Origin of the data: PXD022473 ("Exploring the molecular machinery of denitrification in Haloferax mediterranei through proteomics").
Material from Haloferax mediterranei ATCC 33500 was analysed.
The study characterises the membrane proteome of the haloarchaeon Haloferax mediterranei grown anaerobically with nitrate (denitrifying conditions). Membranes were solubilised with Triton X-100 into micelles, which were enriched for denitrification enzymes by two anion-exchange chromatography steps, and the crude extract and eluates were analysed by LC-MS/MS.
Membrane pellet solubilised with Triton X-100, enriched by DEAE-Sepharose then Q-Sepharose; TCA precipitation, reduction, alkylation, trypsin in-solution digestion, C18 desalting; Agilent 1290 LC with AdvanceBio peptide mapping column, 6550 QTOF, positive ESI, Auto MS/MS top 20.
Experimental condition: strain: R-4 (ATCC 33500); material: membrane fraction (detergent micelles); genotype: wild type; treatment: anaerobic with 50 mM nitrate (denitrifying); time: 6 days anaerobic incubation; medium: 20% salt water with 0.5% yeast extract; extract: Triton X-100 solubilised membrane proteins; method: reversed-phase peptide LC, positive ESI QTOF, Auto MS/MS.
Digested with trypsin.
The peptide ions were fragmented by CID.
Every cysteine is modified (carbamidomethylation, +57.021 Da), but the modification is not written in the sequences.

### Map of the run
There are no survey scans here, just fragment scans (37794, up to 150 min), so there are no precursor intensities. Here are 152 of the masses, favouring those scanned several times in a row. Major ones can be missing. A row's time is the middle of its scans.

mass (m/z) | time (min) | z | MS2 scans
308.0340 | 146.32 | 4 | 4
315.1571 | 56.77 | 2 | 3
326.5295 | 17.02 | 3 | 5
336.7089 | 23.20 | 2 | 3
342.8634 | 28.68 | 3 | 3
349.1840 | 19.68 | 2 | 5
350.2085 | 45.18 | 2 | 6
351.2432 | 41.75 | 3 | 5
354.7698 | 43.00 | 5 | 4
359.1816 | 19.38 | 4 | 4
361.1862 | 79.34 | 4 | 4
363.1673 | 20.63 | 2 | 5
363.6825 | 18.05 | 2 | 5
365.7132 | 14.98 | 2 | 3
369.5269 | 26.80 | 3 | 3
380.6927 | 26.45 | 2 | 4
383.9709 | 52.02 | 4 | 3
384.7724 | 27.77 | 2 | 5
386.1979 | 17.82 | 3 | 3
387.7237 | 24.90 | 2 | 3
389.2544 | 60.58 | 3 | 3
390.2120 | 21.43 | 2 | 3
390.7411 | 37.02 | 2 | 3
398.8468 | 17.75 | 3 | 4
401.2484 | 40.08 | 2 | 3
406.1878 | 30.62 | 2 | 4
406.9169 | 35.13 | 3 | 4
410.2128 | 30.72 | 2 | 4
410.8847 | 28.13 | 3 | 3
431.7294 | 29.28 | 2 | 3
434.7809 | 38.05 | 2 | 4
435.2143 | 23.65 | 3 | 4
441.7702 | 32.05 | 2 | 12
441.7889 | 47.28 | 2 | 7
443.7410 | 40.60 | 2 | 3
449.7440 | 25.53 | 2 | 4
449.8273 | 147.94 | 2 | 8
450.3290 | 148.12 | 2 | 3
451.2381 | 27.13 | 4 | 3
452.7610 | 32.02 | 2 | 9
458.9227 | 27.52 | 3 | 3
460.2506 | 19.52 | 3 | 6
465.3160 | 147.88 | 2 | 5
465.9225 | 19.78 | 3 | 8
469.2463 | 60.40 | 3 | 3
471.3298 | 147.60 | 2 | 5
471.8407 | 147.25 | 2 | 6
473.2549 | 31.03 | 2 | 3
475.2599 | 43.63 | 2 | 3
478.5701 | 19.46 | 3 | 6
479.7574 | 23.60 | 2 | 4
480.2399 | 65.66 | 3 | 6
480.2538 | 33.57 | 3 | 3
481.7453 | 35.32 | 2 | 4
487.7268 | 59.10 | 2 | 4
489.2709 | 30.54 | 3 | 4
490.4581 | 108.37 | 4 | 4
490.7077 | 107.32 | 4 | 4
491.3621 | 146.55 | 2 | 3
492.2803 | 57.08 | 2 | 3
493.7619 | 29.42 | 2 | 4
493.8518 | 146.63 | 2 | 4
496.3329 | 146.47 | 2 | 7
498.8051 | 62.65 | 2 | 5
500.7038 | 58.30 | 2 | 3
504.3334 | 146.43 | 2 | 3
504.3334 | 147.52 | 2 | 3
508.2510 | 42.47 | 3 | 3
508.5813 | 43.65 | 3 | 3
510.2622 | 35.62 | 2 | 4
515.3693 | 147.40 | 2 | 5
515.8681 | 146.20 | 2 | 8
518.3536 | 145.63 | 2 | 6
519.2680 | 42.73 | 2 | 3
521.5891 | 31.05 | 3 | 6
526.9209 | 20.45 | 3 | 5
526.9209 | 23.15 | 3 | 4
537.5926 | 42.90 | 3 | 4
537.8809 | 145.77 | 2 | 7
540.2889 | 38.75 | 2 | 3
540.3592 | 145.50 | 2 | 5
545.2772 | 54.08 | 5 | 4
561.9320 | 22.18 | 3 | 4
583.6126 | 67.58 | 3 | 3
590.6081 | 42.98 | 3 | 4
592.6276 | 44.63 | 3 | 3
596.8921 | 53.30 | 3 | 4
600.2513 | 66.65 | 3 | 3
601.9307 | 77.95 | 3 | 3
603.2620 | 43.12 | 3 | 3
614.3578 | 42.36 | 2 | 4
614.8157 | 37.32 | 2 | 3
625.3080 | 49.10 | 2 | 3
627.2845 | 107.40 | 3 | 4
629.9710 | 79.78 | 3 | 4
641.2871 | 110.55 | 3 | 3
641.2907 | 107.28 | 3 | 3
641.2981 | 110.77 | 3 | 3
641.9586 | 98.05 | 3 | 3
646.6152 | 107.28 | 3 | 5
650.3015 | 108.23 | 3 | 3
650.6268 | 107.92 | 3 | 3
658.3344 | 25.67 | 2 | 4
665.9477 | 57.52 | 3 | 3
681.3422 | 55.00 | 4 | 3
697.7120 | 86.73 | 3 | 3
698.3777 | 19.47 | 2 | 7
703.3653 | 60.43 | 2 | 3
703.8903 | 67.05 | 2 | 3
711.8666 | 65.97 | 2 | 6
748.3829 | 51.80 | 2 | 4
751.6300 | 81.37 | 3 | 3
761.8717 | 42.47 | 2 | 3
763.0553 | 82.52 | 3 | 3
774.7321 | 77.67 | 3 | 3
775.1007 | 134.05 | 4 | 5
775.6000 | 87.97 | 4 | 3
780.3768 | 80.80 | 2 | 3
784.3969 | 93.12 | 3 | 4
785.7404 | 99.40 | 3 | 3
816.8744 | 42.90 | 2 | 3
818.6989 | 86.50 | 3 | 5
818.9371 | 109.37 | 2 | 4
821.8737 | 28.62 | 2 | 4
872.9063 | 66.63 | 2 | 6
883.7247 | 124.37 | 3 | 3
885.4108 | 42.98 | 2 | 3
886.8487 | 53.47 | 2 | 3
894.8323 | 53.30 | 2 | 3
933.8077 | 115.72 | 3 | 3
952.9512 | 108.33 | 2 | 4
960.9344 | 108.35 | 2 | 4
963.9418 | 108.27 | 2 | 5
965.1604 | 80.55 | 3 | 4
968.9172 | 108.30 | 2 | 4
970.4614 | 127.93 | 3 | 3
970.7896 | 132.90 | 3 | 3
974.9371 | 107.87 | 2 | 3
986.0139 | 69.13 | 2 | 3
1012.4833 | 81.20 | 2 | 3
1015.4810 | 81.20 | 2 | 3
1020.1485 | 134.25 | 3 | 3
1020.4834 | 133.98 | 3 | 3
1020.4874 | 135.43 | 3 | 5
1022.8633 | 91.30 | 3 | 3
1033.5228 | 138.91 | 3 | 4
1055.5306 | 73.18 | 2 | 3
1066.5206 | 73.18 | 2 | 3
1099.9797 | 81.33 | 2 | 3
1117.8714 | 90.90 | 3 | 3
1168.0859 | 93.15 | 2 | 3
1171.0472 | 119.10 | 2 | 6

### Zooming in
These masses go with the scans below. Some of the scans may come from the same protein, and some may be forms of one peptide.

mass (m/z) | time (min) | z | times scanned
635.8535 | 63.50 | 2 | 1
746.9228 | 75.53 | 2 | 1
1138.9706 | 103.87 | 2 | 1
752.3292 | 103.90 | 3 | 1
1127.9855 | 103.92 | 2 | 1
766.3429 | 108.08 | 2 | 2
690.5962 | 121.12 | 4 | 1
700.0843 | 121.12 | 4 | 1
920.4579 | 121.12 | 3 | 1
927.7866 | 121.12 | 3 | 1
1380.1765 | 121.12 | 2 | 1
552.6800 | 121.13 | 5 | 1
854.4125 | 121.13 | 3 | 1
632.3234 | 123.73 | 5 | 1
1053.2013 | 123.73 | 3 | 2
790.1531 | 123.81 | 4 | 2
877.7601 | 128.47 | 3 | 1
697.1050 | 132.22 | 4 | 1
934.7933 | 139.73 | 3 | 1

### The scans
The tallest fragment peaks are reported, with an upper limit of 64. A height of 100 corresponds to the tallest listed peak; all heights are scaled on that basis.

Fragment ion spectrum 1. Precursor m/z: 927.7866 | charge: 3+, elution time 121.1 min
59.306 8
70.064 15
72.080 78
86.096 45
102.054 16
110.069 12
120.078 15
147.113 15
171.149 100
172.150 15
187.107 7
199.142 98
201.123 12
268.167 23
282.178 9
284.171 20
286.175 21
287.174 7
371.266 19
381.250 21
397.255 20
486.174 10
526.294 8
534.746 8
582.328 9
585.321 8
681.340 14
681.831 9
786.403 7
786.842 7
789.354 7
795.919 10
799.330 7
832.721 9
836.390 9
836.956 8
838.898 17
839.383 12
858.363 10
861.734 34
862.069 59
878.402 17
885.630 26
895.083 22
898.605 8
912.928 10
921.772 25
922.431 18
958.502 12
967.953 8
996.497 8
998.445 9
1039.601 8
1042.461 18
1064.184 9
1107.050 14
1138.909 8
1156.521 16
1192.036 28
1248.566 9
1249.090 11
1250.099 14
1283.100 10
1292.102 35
Assignments:
y1	147.113
y2	284.171
y3	397.255
y4	526.294
y8	958.502
y17^2	1042.461
y19^2	1156.521
y20^2	1192.036
y21^2	1248.566
y21^3	832.721
y22^2	1292.102
y22^3	861.734
b2	199.142
b3	286.175
b6	585.321
b9	996.497
b12^2	681.340
b15^2	838.898
b18^2	998.445
y22-H2O^2	1283.100
b3-H2O	268.167
b4-H2O	381.250
a2	171.149
parent-H2O^3	921.772
VS internal	187.107
SL internal	201.123
imm(V)	72.080
imm(L/I)	86.096
imm(E)	102.054
imm(H)	110.069
imm(F)	120.078
y22^3+i	862.069
Best match: VVSLADIFEHVEGEEFGDFIELHK with a sodium ion in place of a proton (+21.982 Da); the site is not settled - 90%
Source protein: Uncharacterized protein (HFX_2807, I3R8C0)

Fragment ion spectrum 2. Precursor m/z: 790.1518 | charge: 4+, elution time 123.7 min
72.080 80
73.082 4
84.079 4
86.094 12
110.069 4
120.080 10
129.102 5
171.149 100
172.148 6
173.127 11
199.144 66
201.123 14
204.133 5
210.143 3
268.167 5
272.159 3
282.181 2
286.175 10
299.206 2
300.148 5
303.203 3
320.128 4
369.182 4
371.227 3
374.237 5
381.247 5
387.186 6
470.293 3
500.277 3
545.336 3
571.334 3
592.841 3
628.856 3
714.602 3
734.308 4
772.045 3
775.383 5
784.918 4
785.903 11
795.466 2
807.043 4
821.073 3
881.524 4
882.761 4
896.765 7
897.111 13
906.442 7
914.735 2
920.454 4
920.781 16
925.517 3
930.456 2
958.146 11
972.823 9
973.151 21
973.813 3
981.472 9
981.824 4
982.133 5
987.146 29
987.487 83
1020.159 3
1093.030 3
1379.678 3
Assignments:
y2	204.133
y3	303.203
y4	374.237
y5	545.336
y7	795.466
y10^2	592.841
y23^3	896.765
y24^3	920.454
y25^3	958.146
y26^3	987.146
y27^3	1020.159
b2	199.144
b3	286.175
b5	470.293
y1-H2O	129.102
b3-H2O	268.167
b4-H2O	381.247
a2	171.149
parent-NH3^4	785.903
SL-CO internal	173.127
SL internal	201.123
SLA internal	272.159
VSLA internal	371.227
SLAD internal	387.186
imm(V)	72.080
imm(K-NH3)	84.079
imm(L/I)	86.094
imm(H)	110.069
imm(F)	120.080
imm(V)+i	73.082
y26^3+i	987.487
Best match: VVSLADIFEHVEGEEFGDFIELHK[Carbamyl]AVGK - 35% / something unlisted - 65%
Source protein: Uncharacterized protein (HFX_2807, I3R8C0), if the peptide is right

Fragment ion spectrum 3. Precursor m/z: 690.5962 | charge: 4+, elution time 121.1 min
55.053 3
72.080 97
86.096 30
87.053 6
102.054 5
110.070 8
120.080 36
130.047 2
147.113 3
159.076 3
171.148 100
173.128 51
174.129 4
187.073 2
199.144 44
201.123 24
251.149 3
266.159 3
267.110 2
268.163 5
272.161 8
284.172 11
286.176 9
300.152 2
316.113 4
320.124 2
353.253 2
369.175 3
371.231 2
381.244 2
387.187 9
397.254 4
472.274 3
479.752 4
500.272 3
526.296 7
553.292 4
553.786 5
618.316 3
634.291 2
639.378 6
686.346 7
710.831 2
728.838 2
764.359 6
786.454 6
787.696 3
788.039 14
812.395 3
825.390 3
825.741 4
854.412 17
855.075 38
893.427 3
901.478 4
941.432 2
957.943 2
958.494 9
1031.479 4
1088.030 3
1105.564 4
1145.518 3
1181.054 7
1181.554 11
Compared with scan 1, the neutral mass is about 21.98 Da lighter. Recurring here: scan 1's b2, b3, y1, y2, y3, y4 and y8. Moved by the same mass, divided by the ion's charge: scan 1's y17^2 to 1031.479, y19^2 to 1145.518, y20^2 to 1181.054, y21^3 to 825.390, y22^3 to 854.412.
Assignments:
y1	147.113
y2	284.172
y3	397.254
y4	526.296
y5	639.378
y6	786.454
y7	901.478
y8	958.494
y8^2	479.752
y9	1105.564
y9^2	553.292
y12^2	710.831
y15^2	893.427
y16^2	957.943
y17^2	1031.479
y18^2	1088.030
y19^2	1145.518
y20^2	1181.054
y20^3	787.696
y21^3	825.390
y22^3	854.412
b2	199.144
b3	286.176
y2-H2O	266.159
b3-H2O	268.163
b4-H2O	381.244
a2	171.148
parent-NH3^4	686.346
AD-CO internal	159.076
SL-CO internal	173.128
AD internal	187.073
SL internal	201.123
LH internal	251.149
EH internal	267.110
SLA internal	272.161
EGE internal	316.113
FGD internal	320.124
VSLA internal	371.231
SLAD internal	387.187
imm(V)	72.080
imm(L/I)	86.096
imm(E)	102.054
imm(H)	110.070
imm(F)	120.080
y20^2+i	1181.554
Best match: VVSLADIFEHVEGEEFGDFIELHK - 99%
Source protein: Uncharacterized protein (HFX_2807, I3R8C0)

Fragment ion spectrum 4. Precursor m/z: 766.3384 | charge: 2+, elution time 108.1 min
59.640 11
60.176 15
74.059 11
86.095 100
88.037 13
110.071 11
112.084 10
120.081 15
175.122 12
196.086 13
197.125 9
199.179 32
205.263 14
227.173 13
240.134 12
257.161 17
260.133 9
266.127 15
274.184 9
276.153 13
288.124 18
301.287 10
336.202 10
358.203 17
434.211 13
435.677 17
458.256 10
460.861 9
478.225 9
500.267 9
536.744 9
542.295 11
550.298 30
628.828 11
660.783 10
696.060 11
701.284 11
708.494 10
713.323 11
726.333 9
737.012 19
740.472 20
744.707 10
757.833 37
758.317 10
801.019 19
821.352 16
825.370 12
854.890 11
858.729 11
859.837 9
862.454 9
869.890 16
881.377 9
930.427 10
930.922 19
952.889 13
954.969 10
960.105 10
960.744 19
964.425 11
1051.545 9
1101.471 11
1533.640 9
Assignments: nothing assigned
Best match: unassigned

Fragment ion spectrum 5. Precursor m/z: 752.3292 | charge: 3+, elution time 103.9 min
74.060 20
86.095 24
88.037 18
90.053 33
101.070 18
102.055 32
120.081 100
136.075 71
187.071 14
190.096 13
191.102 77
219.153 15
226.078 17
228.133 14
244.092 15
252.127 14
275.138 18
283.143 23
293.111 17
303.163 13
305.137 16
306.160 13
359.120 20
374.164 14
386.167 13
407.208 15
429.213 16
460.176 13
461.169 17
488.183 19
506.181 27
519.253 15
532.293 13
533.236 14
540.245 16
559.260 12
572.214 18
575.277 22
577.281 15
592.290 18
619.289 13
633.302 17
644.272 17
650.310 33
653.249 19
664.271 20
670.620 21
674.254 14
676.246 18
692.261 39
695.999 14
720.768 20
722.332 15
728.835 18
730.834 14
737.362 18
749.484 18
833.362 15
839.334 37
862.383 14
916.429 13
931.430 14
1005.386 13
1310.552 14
Assignments:
y1	90.053
y2	191.102
y6	592.290
b2	244.092
b3	359.120
b4	506.181
b5	692.261
b6	839.334
y4-H2O	374.164
y6-NH3	575.277
y7-NH3	722.332
b4-H2O	488.183
b5-H2O	674.254
a1	102.055
a5	664.271
EG internal	187.071
YE internal	293.111
GAEQ internal	386.167
imm(T)	74.060
imm(Q)	101.070
imm(F)	120.081
imm(Y)	136.075
Best match: ENDFWFYEGAEQFVTSNTA - 90%
Source protein: Uncharacterized protein (HFX_2807, I3R8C0)

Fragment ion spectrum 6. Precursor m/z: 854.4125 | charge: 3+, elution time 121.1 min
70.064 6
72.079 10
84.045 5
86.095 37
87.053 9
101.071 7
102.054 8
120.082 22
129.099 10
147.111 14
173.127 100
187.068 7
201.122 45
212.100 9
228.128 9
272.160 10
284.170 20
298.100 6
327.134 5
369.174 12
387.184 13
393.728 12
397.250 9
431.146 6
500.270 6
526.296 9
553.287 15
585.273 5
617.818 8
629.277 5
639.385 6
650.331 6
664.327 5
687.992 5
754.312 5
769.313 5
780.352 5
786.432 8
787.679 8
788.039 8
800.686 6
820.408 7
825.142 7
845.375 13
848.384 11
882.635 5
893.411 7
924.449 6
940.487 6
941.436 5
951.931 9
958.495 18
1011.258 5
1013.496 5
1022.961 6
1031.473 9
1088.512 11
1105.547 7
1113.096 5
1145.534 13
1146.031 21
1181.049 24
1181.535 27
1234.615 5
Against scan 3, this peptide measures about 198.14 Da lighter. The peaks in common include that scan's y5, y8, y9, y9^2, y15^2, y17^2, y19^2 and y20^2.
Assignments:
y1	147.111
y2	284.170
y3	397.250
y4	526.296
y5	639.385
y6^2	393.728
y8	958.495
y9	1105.547
y9^2	553.287
y10	1234.615
y10^2	617.818
y15^2	893.411
y17^2	1031.473
y19^2	1145.534
y20^2	1181.049
b2	201.122
b3	272.160
b4	387.184
b5	500.270
y8-H2O	940.487
y17-NH3^2	1022.961
b4-H2O	369.174
a2	173.127
imm(V)	72.079
imm(E-H2O)	84.045
imm(L/I)	86.095
imm(E)	102.054
imm(F)	120.082
y19^2+i	1146.031
Best match: SLADIFEHVEGEEFGDFIELHK - 99%
Source protein: Uncharacterized protein (HFX_2807, I3R8C0)

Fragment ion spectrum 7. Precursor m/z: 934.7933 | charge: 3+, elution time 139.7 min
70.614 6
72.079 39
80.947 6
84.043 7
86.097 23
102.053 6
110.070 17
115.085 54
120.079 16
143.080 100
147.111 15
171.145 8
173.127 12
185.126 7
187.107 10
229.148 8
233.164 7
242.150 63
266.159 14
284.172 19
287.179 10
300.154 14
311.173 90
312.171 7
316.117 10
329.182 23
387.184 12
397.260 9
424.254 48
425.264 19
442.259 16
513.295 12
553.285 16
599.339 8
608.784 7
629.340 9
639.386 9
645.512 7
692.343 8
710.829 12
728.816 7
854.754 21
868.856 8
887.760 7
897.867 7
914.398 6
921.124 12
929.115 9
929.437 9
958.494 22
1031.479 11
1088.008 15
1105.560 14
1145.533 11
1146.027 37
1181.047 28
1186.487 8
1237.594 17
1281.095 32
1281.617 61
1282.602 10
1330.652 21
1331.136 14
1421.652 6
Relative to scan 3, the neutral mass is about 43.00 Da heavier. The peaks in common include that scan's y8, y9, y9^2, y12^2, y17^2, y18^2, y19^2 and y20^2. Moved by the same mass: that scan's b2 to 242.150, b3 to 329.182.
Assignments:
y1	147.111
y2	284.172
y3	397.260
y5	639.386
y8	958.494
y9	1105.560
y9^2	553.285
y12^2	710.829
y17^2	1031.479
y18^2	1088.008
y19^2	1145.533
y20^2	1181.047
y21^2	1237.594
y22^2	1281.095
y23^2	1330.652
b1	143.080
b2	242.150
b3	329.182
b4	442.259
b5	513.295
y2-H2O	266.159
b3-H2O	311.173
b4-H2O	424.254
a1	115.085
parent-NH3^3	929.115
LA internal	185.126
VS internal	187.107
LAD internal	300.154
SLAD internal	387.184
imm(V)	72.079
imm(E-H2O)	84.043
imm(L/I)	86.097
imm(H)	110.070
imm(F)	120.079
Best match: [Carbamyl]-VVSLADIFEHVEGEEFGDFIELHK - 85% / something unlisted - 15%
Source protein: Uncharacterized protein (HFX_2807, I3R8C0)

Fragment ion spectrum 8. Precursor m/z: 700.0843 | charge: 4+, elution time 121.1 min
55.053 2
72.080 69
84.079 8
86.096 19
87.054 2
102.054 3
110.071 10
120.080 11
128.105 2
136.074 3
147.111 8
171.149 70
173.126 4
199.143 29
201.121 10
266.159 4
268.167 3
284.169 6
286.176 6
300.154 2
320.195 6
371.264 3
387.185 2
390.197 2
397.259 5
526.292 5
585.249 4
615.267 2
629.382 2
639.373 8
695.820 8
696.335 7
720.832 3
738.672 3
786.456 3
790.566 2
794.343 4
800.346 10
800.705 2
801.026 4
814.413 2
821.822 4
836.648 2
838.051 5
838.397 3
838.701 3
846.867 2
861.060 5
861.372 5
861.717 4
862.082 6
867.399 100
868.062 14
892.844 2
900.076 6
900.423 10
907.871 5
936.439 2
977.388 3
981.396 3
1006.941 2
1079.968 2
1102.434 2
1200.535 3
Relative to scan 3, the neutral mass is about 37.95 Da heavier. Recurring here: that scan's b2, b3, y1, y2, y3, y4, y5 and y6. Shifted by that mass, divided by the ion's charge: that scan's y20^3 to 800.346, y21^3 to 838.051.
Assignments:
y1	147.111
y2	284.169
y3	397.259
y4	526.292
y5	639.373
y5^2	320.195
y6	786.456
y13^2	794.343
y20^3	800.346
y21^3	838.051
y23^3	900.076
b2	199.143
b3	286.176
b15^2	846.867
b19^2	1079.968
y2-H2O	266.159
b3-H2O	268.167
a2	171.149
parent-NH3^4	695.820
SL-CO internal	173.126
SL internal	201.121
LAD internal	300.154
SLAD internal	387.185
IFE internal	390.197
imm(V)	72.080
imm(K-NH3)	84.079
imm(L/I)	86.096
imm(E)	102.054
imm(H)	110.071
imm(F)	120.080
Best match: VVSLADIFEHVEGEEFGDFIELHK with a calcium ion in place of two protons (+37.947 Da) (unlocalised) - 90%
Source protein: Uncharacterized protein (HFX_2807, I3R8C0)

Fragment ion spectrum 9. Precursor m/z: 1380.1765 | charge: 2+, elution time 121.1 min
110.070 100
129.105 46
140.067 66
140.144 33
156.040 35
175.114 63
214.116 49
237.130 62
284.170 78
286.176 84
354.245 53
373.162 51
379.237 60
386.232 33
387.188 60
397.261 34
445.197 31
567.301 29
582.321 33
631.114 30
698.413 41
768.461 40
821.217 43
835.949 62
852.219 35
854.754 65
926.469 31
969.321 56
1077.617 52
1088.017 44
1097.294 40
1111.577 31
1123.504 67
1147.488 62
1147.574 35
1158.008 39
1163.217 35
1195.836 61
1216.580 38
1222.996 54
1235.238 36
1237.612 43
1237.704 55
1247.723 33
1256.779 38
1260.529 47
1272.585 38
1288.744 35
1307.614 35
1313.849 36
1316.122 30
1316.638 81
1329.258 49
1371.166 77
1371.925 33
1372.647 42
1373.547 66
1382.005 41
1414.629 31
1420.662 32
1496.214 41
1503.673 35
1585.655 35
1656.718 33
Same neutral mass as scan 3, at another charge and at about the same time. Shared peaks include that scan's b3, y2, y3 and y18^2.
Assignments:
y2	284.170
y3	397.261
y12	1420.662
y18^2	1088.017
y21^2	1237.612
b3	286.176
b7	698.413
b10	1111.577
y10-H2O	1216.580
y22-NH3^2	1272.585
parent-H2O^2	1371.166
SLAD internal	387.188
imm(H)	110.070
Best match: VVSLADIFEHVEGEEFGDFIELHK - 90%
Source protein: Uncharacterized protein (HFX_2807, I3R8C0)

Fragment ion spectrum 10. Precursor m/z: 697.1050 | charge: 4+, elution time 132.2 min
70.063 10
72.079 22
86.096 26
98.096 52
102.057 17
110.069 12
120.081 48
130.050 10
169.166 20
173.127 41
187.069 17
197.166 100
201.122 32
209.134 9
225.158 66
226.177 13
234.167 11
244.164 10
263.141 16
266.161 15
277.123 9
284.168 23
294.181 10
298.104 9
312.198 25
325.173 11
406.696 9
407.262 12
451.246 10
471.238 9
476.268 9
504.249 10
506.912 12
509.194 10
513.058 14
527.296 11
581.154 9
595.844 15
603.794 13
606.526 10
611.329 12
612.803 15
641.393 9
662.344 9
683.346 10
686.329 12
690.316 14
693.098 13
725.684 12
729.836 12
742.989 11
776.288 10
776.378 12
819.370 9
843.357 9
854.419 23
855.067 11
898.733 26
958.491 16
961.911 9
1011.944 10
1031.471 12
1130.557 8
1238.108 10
Assignments:
y2	284.168
y7^2	451.246
y8	958.491
y17^2	1031.471
y18^3	725.684
y22^3	854.419
b2	225.158
b6	611.329
b12^2	683.346
b14^2	776.378
b20^2	1130.557
y2-H2O	266.161
y8-NH3^2	471.238
b3-H2O	294.181
b4-H2O	407.262
a1	98.096
a2	197.166
SL-CO internal	173.127
AD internal	187.069
SL internal	201.122
imm(V)	72.079
imm(L/I)	86.096
imm(H)	110.069
imm(F)	120.081
Best match: [Delta:H(2)C(2)]-VVSLADIFEHVEGEEFGDFIELHK - 35% / something unlisted - 65%
Source protein: Uncharacterized protein (HFX_2807, I3R8C0), if the peptide is right

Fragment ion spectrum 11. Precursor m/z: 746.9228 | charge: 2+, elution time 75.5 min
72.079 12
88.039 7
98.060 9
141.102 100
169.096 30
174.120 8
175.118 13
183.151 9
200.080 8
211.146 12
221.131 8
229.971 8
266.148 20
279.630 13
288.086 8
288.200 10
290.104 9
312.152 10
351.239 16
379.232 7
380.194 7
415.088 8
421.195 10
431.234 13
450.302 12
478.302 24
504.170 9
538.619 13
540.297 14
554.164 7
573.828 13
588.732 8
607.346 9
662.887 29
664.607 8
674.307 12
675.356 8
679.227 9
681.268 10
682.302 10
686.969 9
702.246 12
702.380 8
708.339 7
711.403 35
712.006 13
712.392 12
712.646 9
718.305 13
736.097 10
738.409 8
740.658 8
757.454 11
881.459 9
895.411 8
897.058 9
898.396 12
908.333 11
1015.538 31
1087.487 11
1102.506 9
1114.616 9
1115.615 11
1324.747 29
Assignments:
y1	175.118
y2	288.200
y6	757.454
y8	1015.538
y9	1114.616
y11	1324.747
y11^2	662.887
y12^2	711.403
b2	169.096
b3	266.148
b4	379.232
b5	478.302
b6	607.346
a2	141.102
a4	351.239
parent-NH3^2	738.409
imm(V)	72.079
y9+i	1115.615
Best match: APPLVEENEILLR - 99%
Source protein: tRNA pseudouridine synthase Pus10 (pus10, I3R6A4)

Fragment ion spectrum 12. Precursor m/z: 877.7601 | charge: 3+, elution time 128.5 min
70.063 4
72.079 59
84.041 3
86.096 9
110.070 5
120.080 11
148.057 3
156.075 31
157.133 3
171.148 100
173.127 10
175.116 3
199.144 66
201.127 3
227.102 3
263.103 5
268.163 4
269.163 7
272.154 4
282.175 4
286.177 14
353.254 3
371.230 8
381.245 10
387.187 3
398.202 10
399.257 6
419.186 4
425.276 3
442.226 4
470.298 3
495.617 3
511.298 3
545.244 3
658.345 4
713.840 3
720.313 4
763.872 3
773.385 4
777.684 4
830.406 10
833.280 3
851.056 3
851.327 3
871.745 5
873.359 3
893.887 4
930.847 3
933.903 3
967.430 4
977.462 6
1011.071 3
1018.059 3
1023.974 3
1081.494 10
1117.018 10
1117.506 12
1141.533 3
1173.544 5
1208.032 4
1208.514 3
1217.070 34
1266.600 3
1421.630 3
Relative to scan 3, this peptide measures about 128.10 Da lighter. Recurring here: that scan's b2 and b3. Moved by the same mass: that scan's y2 to 156.075 (y1 here), y3 to 269.163 (y2 here), y4 to 398.202 (y3 here), y6 to 658.345 (y5 here), y7 to 773.385 (y6 here).
Assignments:
y1	156.075
y2	269.163
y3	398.202
y5	658.345
y6	773.385
y7	830.406
y8	977.462
y12	1421.630
y15^2	893.887
y16^2	967.430
y17^2	1023.974
y18^2	1081.494
y19^2	1117.018
y20^2	1173.544
y21^2	1217.070
y22^2	1266.600
b2	199.144
b3	286.177
b4	399.257
b5	470.298
b3-H2O	268.163
b4-H2O	381.245
a2	171.148
parent-H2O^3	871.745
DF internal	263.103
VSLA internal	371.230
SLAD internal	387.187
imm(V)	72.079
imm(L/I)	86.096
imm(H)	110.070
imm(F)	120.080
Best match: VVSLADIFEHVEGEEFGDFIELH - 99%
Source protein: Uncharacterized protein (HFX_2807, I3R8C0)

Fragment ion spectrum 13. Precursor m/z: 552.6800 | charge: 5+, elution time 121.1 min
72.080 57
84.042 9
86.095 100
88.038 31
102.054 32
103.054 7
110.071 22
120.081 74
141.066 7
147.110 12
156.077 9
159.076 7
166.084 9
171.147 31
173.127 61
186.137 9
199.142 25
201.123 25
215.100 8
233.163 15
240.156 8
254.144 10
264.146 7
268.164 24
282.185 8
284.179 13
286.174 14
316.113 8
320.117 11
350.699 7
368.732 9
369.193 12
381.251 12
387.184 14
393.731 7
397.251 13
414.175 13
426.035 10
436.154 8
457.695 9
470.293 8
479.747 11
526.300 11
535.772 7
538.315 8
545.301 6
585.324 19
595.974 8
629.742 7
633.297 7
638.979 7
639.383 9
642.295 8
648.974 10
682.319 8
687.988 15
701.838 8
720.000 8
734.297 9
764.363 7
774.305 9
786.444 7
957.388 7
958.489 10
Same neutral mass as scan 3, in a different charge state and at about the same time. The peaks in common include scan 3's b3, y1, y3, y4, y5, y6, y8 and y8^2.
Assignments:
y1	147.110
y3	397.251
y4	526.300
y5	639.383
y6	786.444
y6^2	393.731
y8	958.489
y8^2	479.747
y9^3	369.193
y11^2	682.319
y16^3	638.979
y17^3	687.988
b2	199.142
b3	286.174
b5	470.293
b6	585.324
y12-H2O^2	701.838
b3-H2O	268.164
b4-H2O	381.251
a2	171.147
SL-CO internal	173.127
SL internal	201.123
EGE internal	316.113
SLAD internal	387.184
FEH internal	414.175
imm(V)	72.080
imm(L/I)	86.095
imm(D)	88.038
imm(E)	102.054
imm(H)	110.071
imm(F)	120.081
Best match: VVSLADIFEHVEGEEFGDFIELHK - 99%
Source protein: Uncharacterized protein (HFX_2807, I3R8C0)

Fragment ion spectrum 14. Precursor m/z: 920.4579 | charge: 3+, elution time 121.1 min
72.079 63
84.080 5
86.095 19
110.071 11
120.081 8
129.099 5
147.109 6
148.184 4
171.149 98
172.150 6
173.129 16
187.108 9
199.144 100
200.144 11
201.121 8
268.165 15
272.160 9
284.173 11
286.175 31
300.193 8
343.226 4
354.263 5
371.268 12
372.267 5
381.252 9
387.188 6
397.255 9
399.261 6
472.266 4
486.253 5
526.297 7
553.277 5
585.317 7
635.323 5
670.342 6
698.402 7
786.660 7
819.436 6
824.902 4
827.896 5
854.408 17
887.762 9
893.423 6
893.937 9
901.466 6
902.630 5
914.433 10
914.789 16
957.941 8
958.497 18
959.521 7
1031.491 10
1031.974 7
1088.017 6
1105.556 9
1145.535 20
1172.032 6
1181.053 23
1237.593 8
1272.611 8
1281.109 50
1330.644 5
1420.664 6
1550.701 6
The same neutral mass as scan 3, in a different charge state and at about the same time. The peaks in common include scan 3's y9, y15^2, y16^2, y17^2, y18^2, y19^2, y20^2 and y22^3.
Assignments:
y2	284.173
y3	397.255
y4	526.297
y7	901.466
y8	958.497
y9	1105.556
y9^2	553.277
y12	1420.664
y14^2	824.902
y15^2	893.423
y16^2	957.941
y17^2	1031.491
y18^2	1088.017
y19^2	1145.535
y20^2	1181.053
y21^2	1237.593
y22^2	1281.109
y22^3	854.408
y23^2	1330.644
b2	199.144
b3	286.175
b4	399.261
b6	585.317
b7	698.402
b12^2	670.342
b15^2	827.896
y20-H2O^2	1172.032
y22-NH3^2	1272.611
b3-H2O	268.165
b4-H2O	381.252
a2	171.149
parent-NH3^3	914.789
SL-CO internal	173.129
VS internal	187.108
SL internal	201.121
SLA internal	272.160
VSL internal	300.193
SLAD internal	387.188
imm(V)	72.079
imm(K-NH3)	84.080
imm(L/I)	86.095
imm(H)	110.071
imm(F)	120.081
Best match: VVSLADIFEHVEGEEFGDFIELHK - 99%
Source protein: Uncharacterized protein (HFX_2807, I3R8C0)

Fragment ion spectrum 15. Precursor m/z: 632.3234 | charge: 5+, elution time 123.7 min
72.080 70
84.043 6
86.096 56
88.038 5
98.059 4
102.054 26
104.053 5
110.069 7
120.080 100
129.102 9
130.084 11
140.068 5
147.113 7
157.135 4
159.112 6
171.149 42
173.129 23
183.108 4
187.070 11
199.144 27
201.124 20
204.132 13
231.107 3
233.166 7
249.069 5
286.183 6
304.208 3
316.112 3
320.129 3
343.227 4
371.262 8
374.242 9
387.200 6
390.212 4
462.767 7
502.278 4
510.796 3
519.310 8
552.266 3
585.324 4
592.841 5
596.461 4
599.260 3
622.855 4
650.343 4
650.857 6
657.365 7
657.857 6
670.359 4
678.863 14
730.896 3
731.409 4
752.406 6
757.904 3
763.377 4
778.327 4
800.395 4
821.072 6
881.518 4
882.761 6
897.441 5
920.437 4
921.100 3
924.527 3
Assignments:
y1	147.113
y2	204.132
y4	374.242
y8	924.527
y8^2	462.767
y9^2	519.310
y10^2	592.841
y12^2	678.863
y13^2	752.406
y24^3	920.437
b2	199.144
b6	585.324
b12^2	670.359
b14^2	763.377
y1-H2O	129.102
y9-NH3^2	510.796
a2	171.149
SL-CO internal	173.129
AD internal	187.070
SL internal	201.124
EGE internal	316.112
imm(V)	72.080
imm(E-H2O)	84.043
imm(L/I)	86.096
imm(D)	88.038
imm(E)	102.054
imm(H)	110.069
imm(F)	120.080
Best match: VVSLADIFEHVEGEEFGDFIELHK[Carbamyl]AVGK - 35% / something unlisted - 65%
Source protein: Uncharacterized protein (HFX_2807, I3R8C0), if the peptide is right

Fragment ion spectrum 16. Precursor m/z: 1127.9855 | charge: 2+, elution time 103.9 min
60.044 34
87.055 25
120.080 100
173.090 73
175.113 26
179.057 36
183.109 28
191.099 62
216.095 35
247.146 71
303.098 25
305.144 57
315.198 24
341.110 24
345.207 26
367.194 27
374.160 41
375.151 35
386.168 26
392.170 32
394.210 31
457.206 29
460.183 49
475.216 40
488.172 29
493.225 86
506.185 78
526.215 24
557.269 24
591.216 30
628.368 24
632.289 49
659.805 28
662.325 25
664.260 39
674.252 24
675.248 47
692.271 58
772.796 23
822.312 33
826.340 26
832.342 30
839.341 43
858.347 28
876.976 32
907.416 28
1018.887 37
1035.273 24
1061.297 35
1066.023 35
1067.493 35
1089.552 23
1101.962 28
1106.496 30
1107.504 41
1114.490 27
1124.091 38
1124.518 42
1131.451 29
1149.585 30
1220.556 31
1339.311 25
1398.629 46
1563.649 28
The same neutral mass as scan 5, in a different charge state and at about the same time. Shared peaks include that scan's b4, b5, b6 and y2.
Assignments:
y2	191.099
y3	305.144
y5	493.225
y10	1067.493
y11	1124.518
b4	506.185
b5	692.271
b6	839.341
b8	1131.451
y2-H2O	173.090
y4-H2O	374.160
y4-NH3	375.151
y5-H2O	475.216
y11-H2O	1106.496
y11-NH3	1107.504
y13-H2O	1398.629
b3-H2O	341.110
b4-H2O	488.172
b5-H2O	674.252
b5-NH3	675.248
b6-NH3	822.312
a2	216.095
GAEQ internal	386.168
imm(S)	60.044
imm(N)	87.055
imm(F)	120.080
Best match: ENDFWFYEGAEQFVTSNTA - 90%
Source protein: Uncharacterized protein (HFX_2807, I3R8C0)

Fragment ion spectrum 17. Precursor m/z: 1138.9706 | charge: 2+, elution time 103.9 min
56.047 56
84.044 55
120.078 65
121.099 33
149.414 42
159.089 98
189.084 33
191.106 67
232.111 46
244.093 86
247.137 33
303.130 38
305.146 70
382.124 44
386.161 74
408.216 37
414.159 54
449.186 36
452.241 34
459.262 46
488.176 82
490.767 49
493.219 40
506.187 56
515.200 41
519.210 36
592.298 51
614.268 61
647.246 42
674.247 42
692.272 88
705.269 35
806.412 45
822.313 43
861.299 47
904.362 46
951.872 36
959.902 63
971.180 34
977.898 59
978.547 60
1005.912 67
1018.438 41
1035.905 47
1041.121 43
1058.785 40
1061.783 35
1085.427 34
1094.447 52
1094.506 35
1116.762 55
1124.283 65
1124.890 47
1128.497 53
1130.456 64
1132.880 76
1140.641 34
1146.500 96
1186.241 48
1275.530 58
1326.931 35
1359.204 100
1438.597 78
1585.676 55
Compared with scan 5, this peptide measures about 21.96 Da heavier. The peaks in common include that scan's b2, b4, b5, y2 and y6.
Assignments:
y2	191.106
y3	305.146
y5	493.219
y6	592.298
y9	1018.438
y11	1146.500
y12	1275.530
y13	1438.597
y14	1585.676
b2	244.093
b4	506.187
b5	692.272
y11-H2O	1128.497
b4-H2O	488.176
b5-H2O	674.247
b6-NH3	822.313
parent-NH3^2	1130.456
TSN internal	303.130
imm(E-H2O)	84.044
imm(F)	120.078
imm(W)	159.089
Best match: ENDFWFYEGAEQFVTSNTA + a sodium ion in place of a proton (+21.982 Da) (site open) - 90%
Source protein: Uncharacterized protein (HFX_2807, I3R8C0)

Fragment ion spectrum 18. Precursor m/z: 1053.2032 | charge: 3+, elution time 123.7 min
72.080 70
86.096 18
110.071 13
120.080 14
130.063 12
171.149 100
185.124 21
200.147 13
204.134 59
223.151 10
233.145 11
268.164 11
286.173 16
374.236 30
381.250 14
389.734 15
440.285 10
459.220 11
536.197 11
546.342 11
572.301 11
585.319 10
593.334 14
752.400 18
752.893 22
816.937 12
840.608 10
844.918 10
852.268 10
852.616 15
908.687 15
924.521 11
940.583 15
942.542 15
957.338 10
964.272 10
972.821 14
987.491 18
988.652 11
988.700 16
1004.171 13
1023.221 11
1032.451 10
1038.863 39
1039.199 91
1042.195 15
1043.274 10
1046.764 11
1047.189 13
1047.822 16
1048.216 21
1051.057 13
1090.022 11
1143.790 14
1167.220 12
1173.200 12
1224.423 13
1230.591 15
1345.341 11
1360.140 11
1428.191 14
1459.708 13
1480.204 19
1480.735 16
Assignments:
y2	204.134
y4	374.236
y8	924.521
y13^2	752.400
y14^2	816.937
y21^2	1230.591
y26^2	1480.204
b3	286.173
b6	585.319
b25^2	1428.191
y7-NH3^2	389.734
b3-H2O	268.164
b4-H2O	381.250
a2	171.149
parent-H2O^3	1047.189
imm(V)	72.080
imm(L/I)	86.096
imm(H)	110.071
imm(F)	120.080
Best match: VVSLADIFEHVEGEEFGDFIELHK[Carbamyl]AVGK - 35% / something unlisted - 65%
Source protein: Uncharacterized protein (HFX_2807, I3R8C0), if the peptide is right

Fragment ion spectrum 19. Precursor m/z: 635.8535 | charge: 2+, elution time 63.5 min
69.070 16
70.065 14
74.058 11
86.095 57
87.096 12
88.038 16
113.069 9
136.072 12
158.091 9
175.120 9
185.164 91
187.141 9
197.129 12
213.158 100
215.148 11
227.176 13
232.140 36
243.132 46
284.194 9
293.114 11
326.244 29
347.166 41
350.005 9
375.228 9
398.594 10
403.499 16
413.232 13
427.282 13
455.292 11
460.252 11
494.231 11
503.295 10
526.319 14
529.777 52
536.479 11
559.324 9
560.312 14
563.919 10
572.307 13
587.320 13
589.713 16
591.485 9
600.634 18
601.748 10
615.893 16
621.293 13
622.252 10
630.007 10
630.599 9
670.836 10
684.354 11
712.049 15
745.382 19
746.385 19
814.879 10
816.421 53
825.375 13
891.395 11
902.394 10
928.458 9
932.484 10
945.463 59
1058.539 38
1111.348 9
Assignments:
y1	175.120
y2	232.140
y3	347.166
y4	460.252
y5	559.324
y7	745.382
y8	816.421
y9	945.463
y10	1058.539
y10^2	529.777
b2	213.158
b3	326.244
b4	455.292
b5	526.319
y1-NH3	158.091
a2	185.164
IL internal	227.176
LE internal	243.132
imm(L/I)	86.095
Best match: VILEAGEVLDGR - 99%
Source protein: Adenylyltransferase (thiF, I3R1Z6)

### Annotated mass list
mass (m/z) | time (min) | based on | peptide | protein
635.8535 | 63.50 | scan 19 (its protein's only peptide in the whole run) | VILEAGEVLDGR | thiF (rests on one peptide)
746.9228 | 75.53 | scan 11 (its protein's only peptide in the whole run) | APPLVEENEILLR | pus10 (rests on one peptide)
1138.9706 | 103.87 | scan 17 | ENDFWFYEGAEQFVTSNTA and a sodium ion in place of a proton (+21.982 Da), position not fixed by the fragments | Uncharacterized protein (I3R8C0)
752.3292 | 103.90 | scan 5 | ENDFWFYEGAEQFVTSNTA | Uncharacterized protein (I3R8C0)
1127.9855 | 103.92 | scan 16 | ENDFWFYEGAEQFVTSNTA | Uncharacterized protein (I3R8C0)
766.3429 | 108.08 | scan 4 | unlabelled | -
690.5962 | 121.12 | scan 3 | VVSLADIFEHVEGEEFGDFIELHK | Uncharacterized protein (I3R8C0)
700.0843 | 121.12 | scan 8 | VVSLADIFEHVEGEEFGDFIELHK with a calcium ion in place of two protons (+37.947 Da); the site is not settled | Uncharacterized protein (I3R8C0)
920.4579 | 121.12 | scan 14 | VVSLADIFEHVEGEEFGDFIELHK | Uncharacterized protein (I3R8C0)
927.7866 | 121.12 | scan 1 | VVSLADIFEHVEGEEFGDFIELHK + a sodium ion in place of a proton (+21.982 Da) (site open) | Uncharacterized protein (I3R8C0)
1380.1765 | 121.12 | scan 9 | VVSLADIFEHVEGEEFGDFIELHK | Uncharacterized protein (I3R8C0)
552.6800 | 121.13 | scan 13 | VVSLADIFEHVEGEEFGDFIELHK | Uncharacterized protein (I3R8C0)
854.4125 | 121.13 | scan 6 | SLADIFEHVEGEEFGDFIELHK | Uncharacterized protein (I3R8C0)
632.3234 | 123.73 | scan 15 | VVSLADIFEHVEGEEFGDFIELHK[Carbamyl]AVGK (only a guess) | Uncharacterized protein (I3R8C0), if the peptide is right
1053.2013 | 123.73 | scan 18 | VVSLADIFEHVEGEEFGDFIELHK[Carbamyl]AVGK (only a guess) | Uncharacterized protein (I3R8C0), if the peptide is right
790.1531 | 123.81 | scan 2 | VVSLADIFEHVEGEEFGDFIELHK[Carbamyl]AVGK (only a guess) | Uncharacterized protein (I3R8C0), if the peptide is right
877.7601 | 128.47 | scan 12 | VVSLADIFEHVEGEEFGDFIELH | Uncharacterized protein (I3R8C0)
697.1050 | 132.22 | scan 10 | [Delta:H(2)C(2)]-VVSLADIFEHVEGEEFGDFIELHK (only a guess) | Uncharacterized protein (I3R8C0), if the peptide is right
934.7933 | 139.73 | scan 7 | [Carbamyl]-VVSLADIFEHVEGEEFGDFIELHK | Uncharacterized protein (I3R8C0)

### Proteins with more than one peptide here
- Scans 1, 3, 5, 6, 7, 8, 9, 12, 13, 14, 16 and 17: 4 peptides of Uncharacterized protein (HFX_2807, I3R8C0). These scans cover residues 57-80 and 88-106 of its 106 residues. Scans 2, 10, 15 and 18 may belong here too.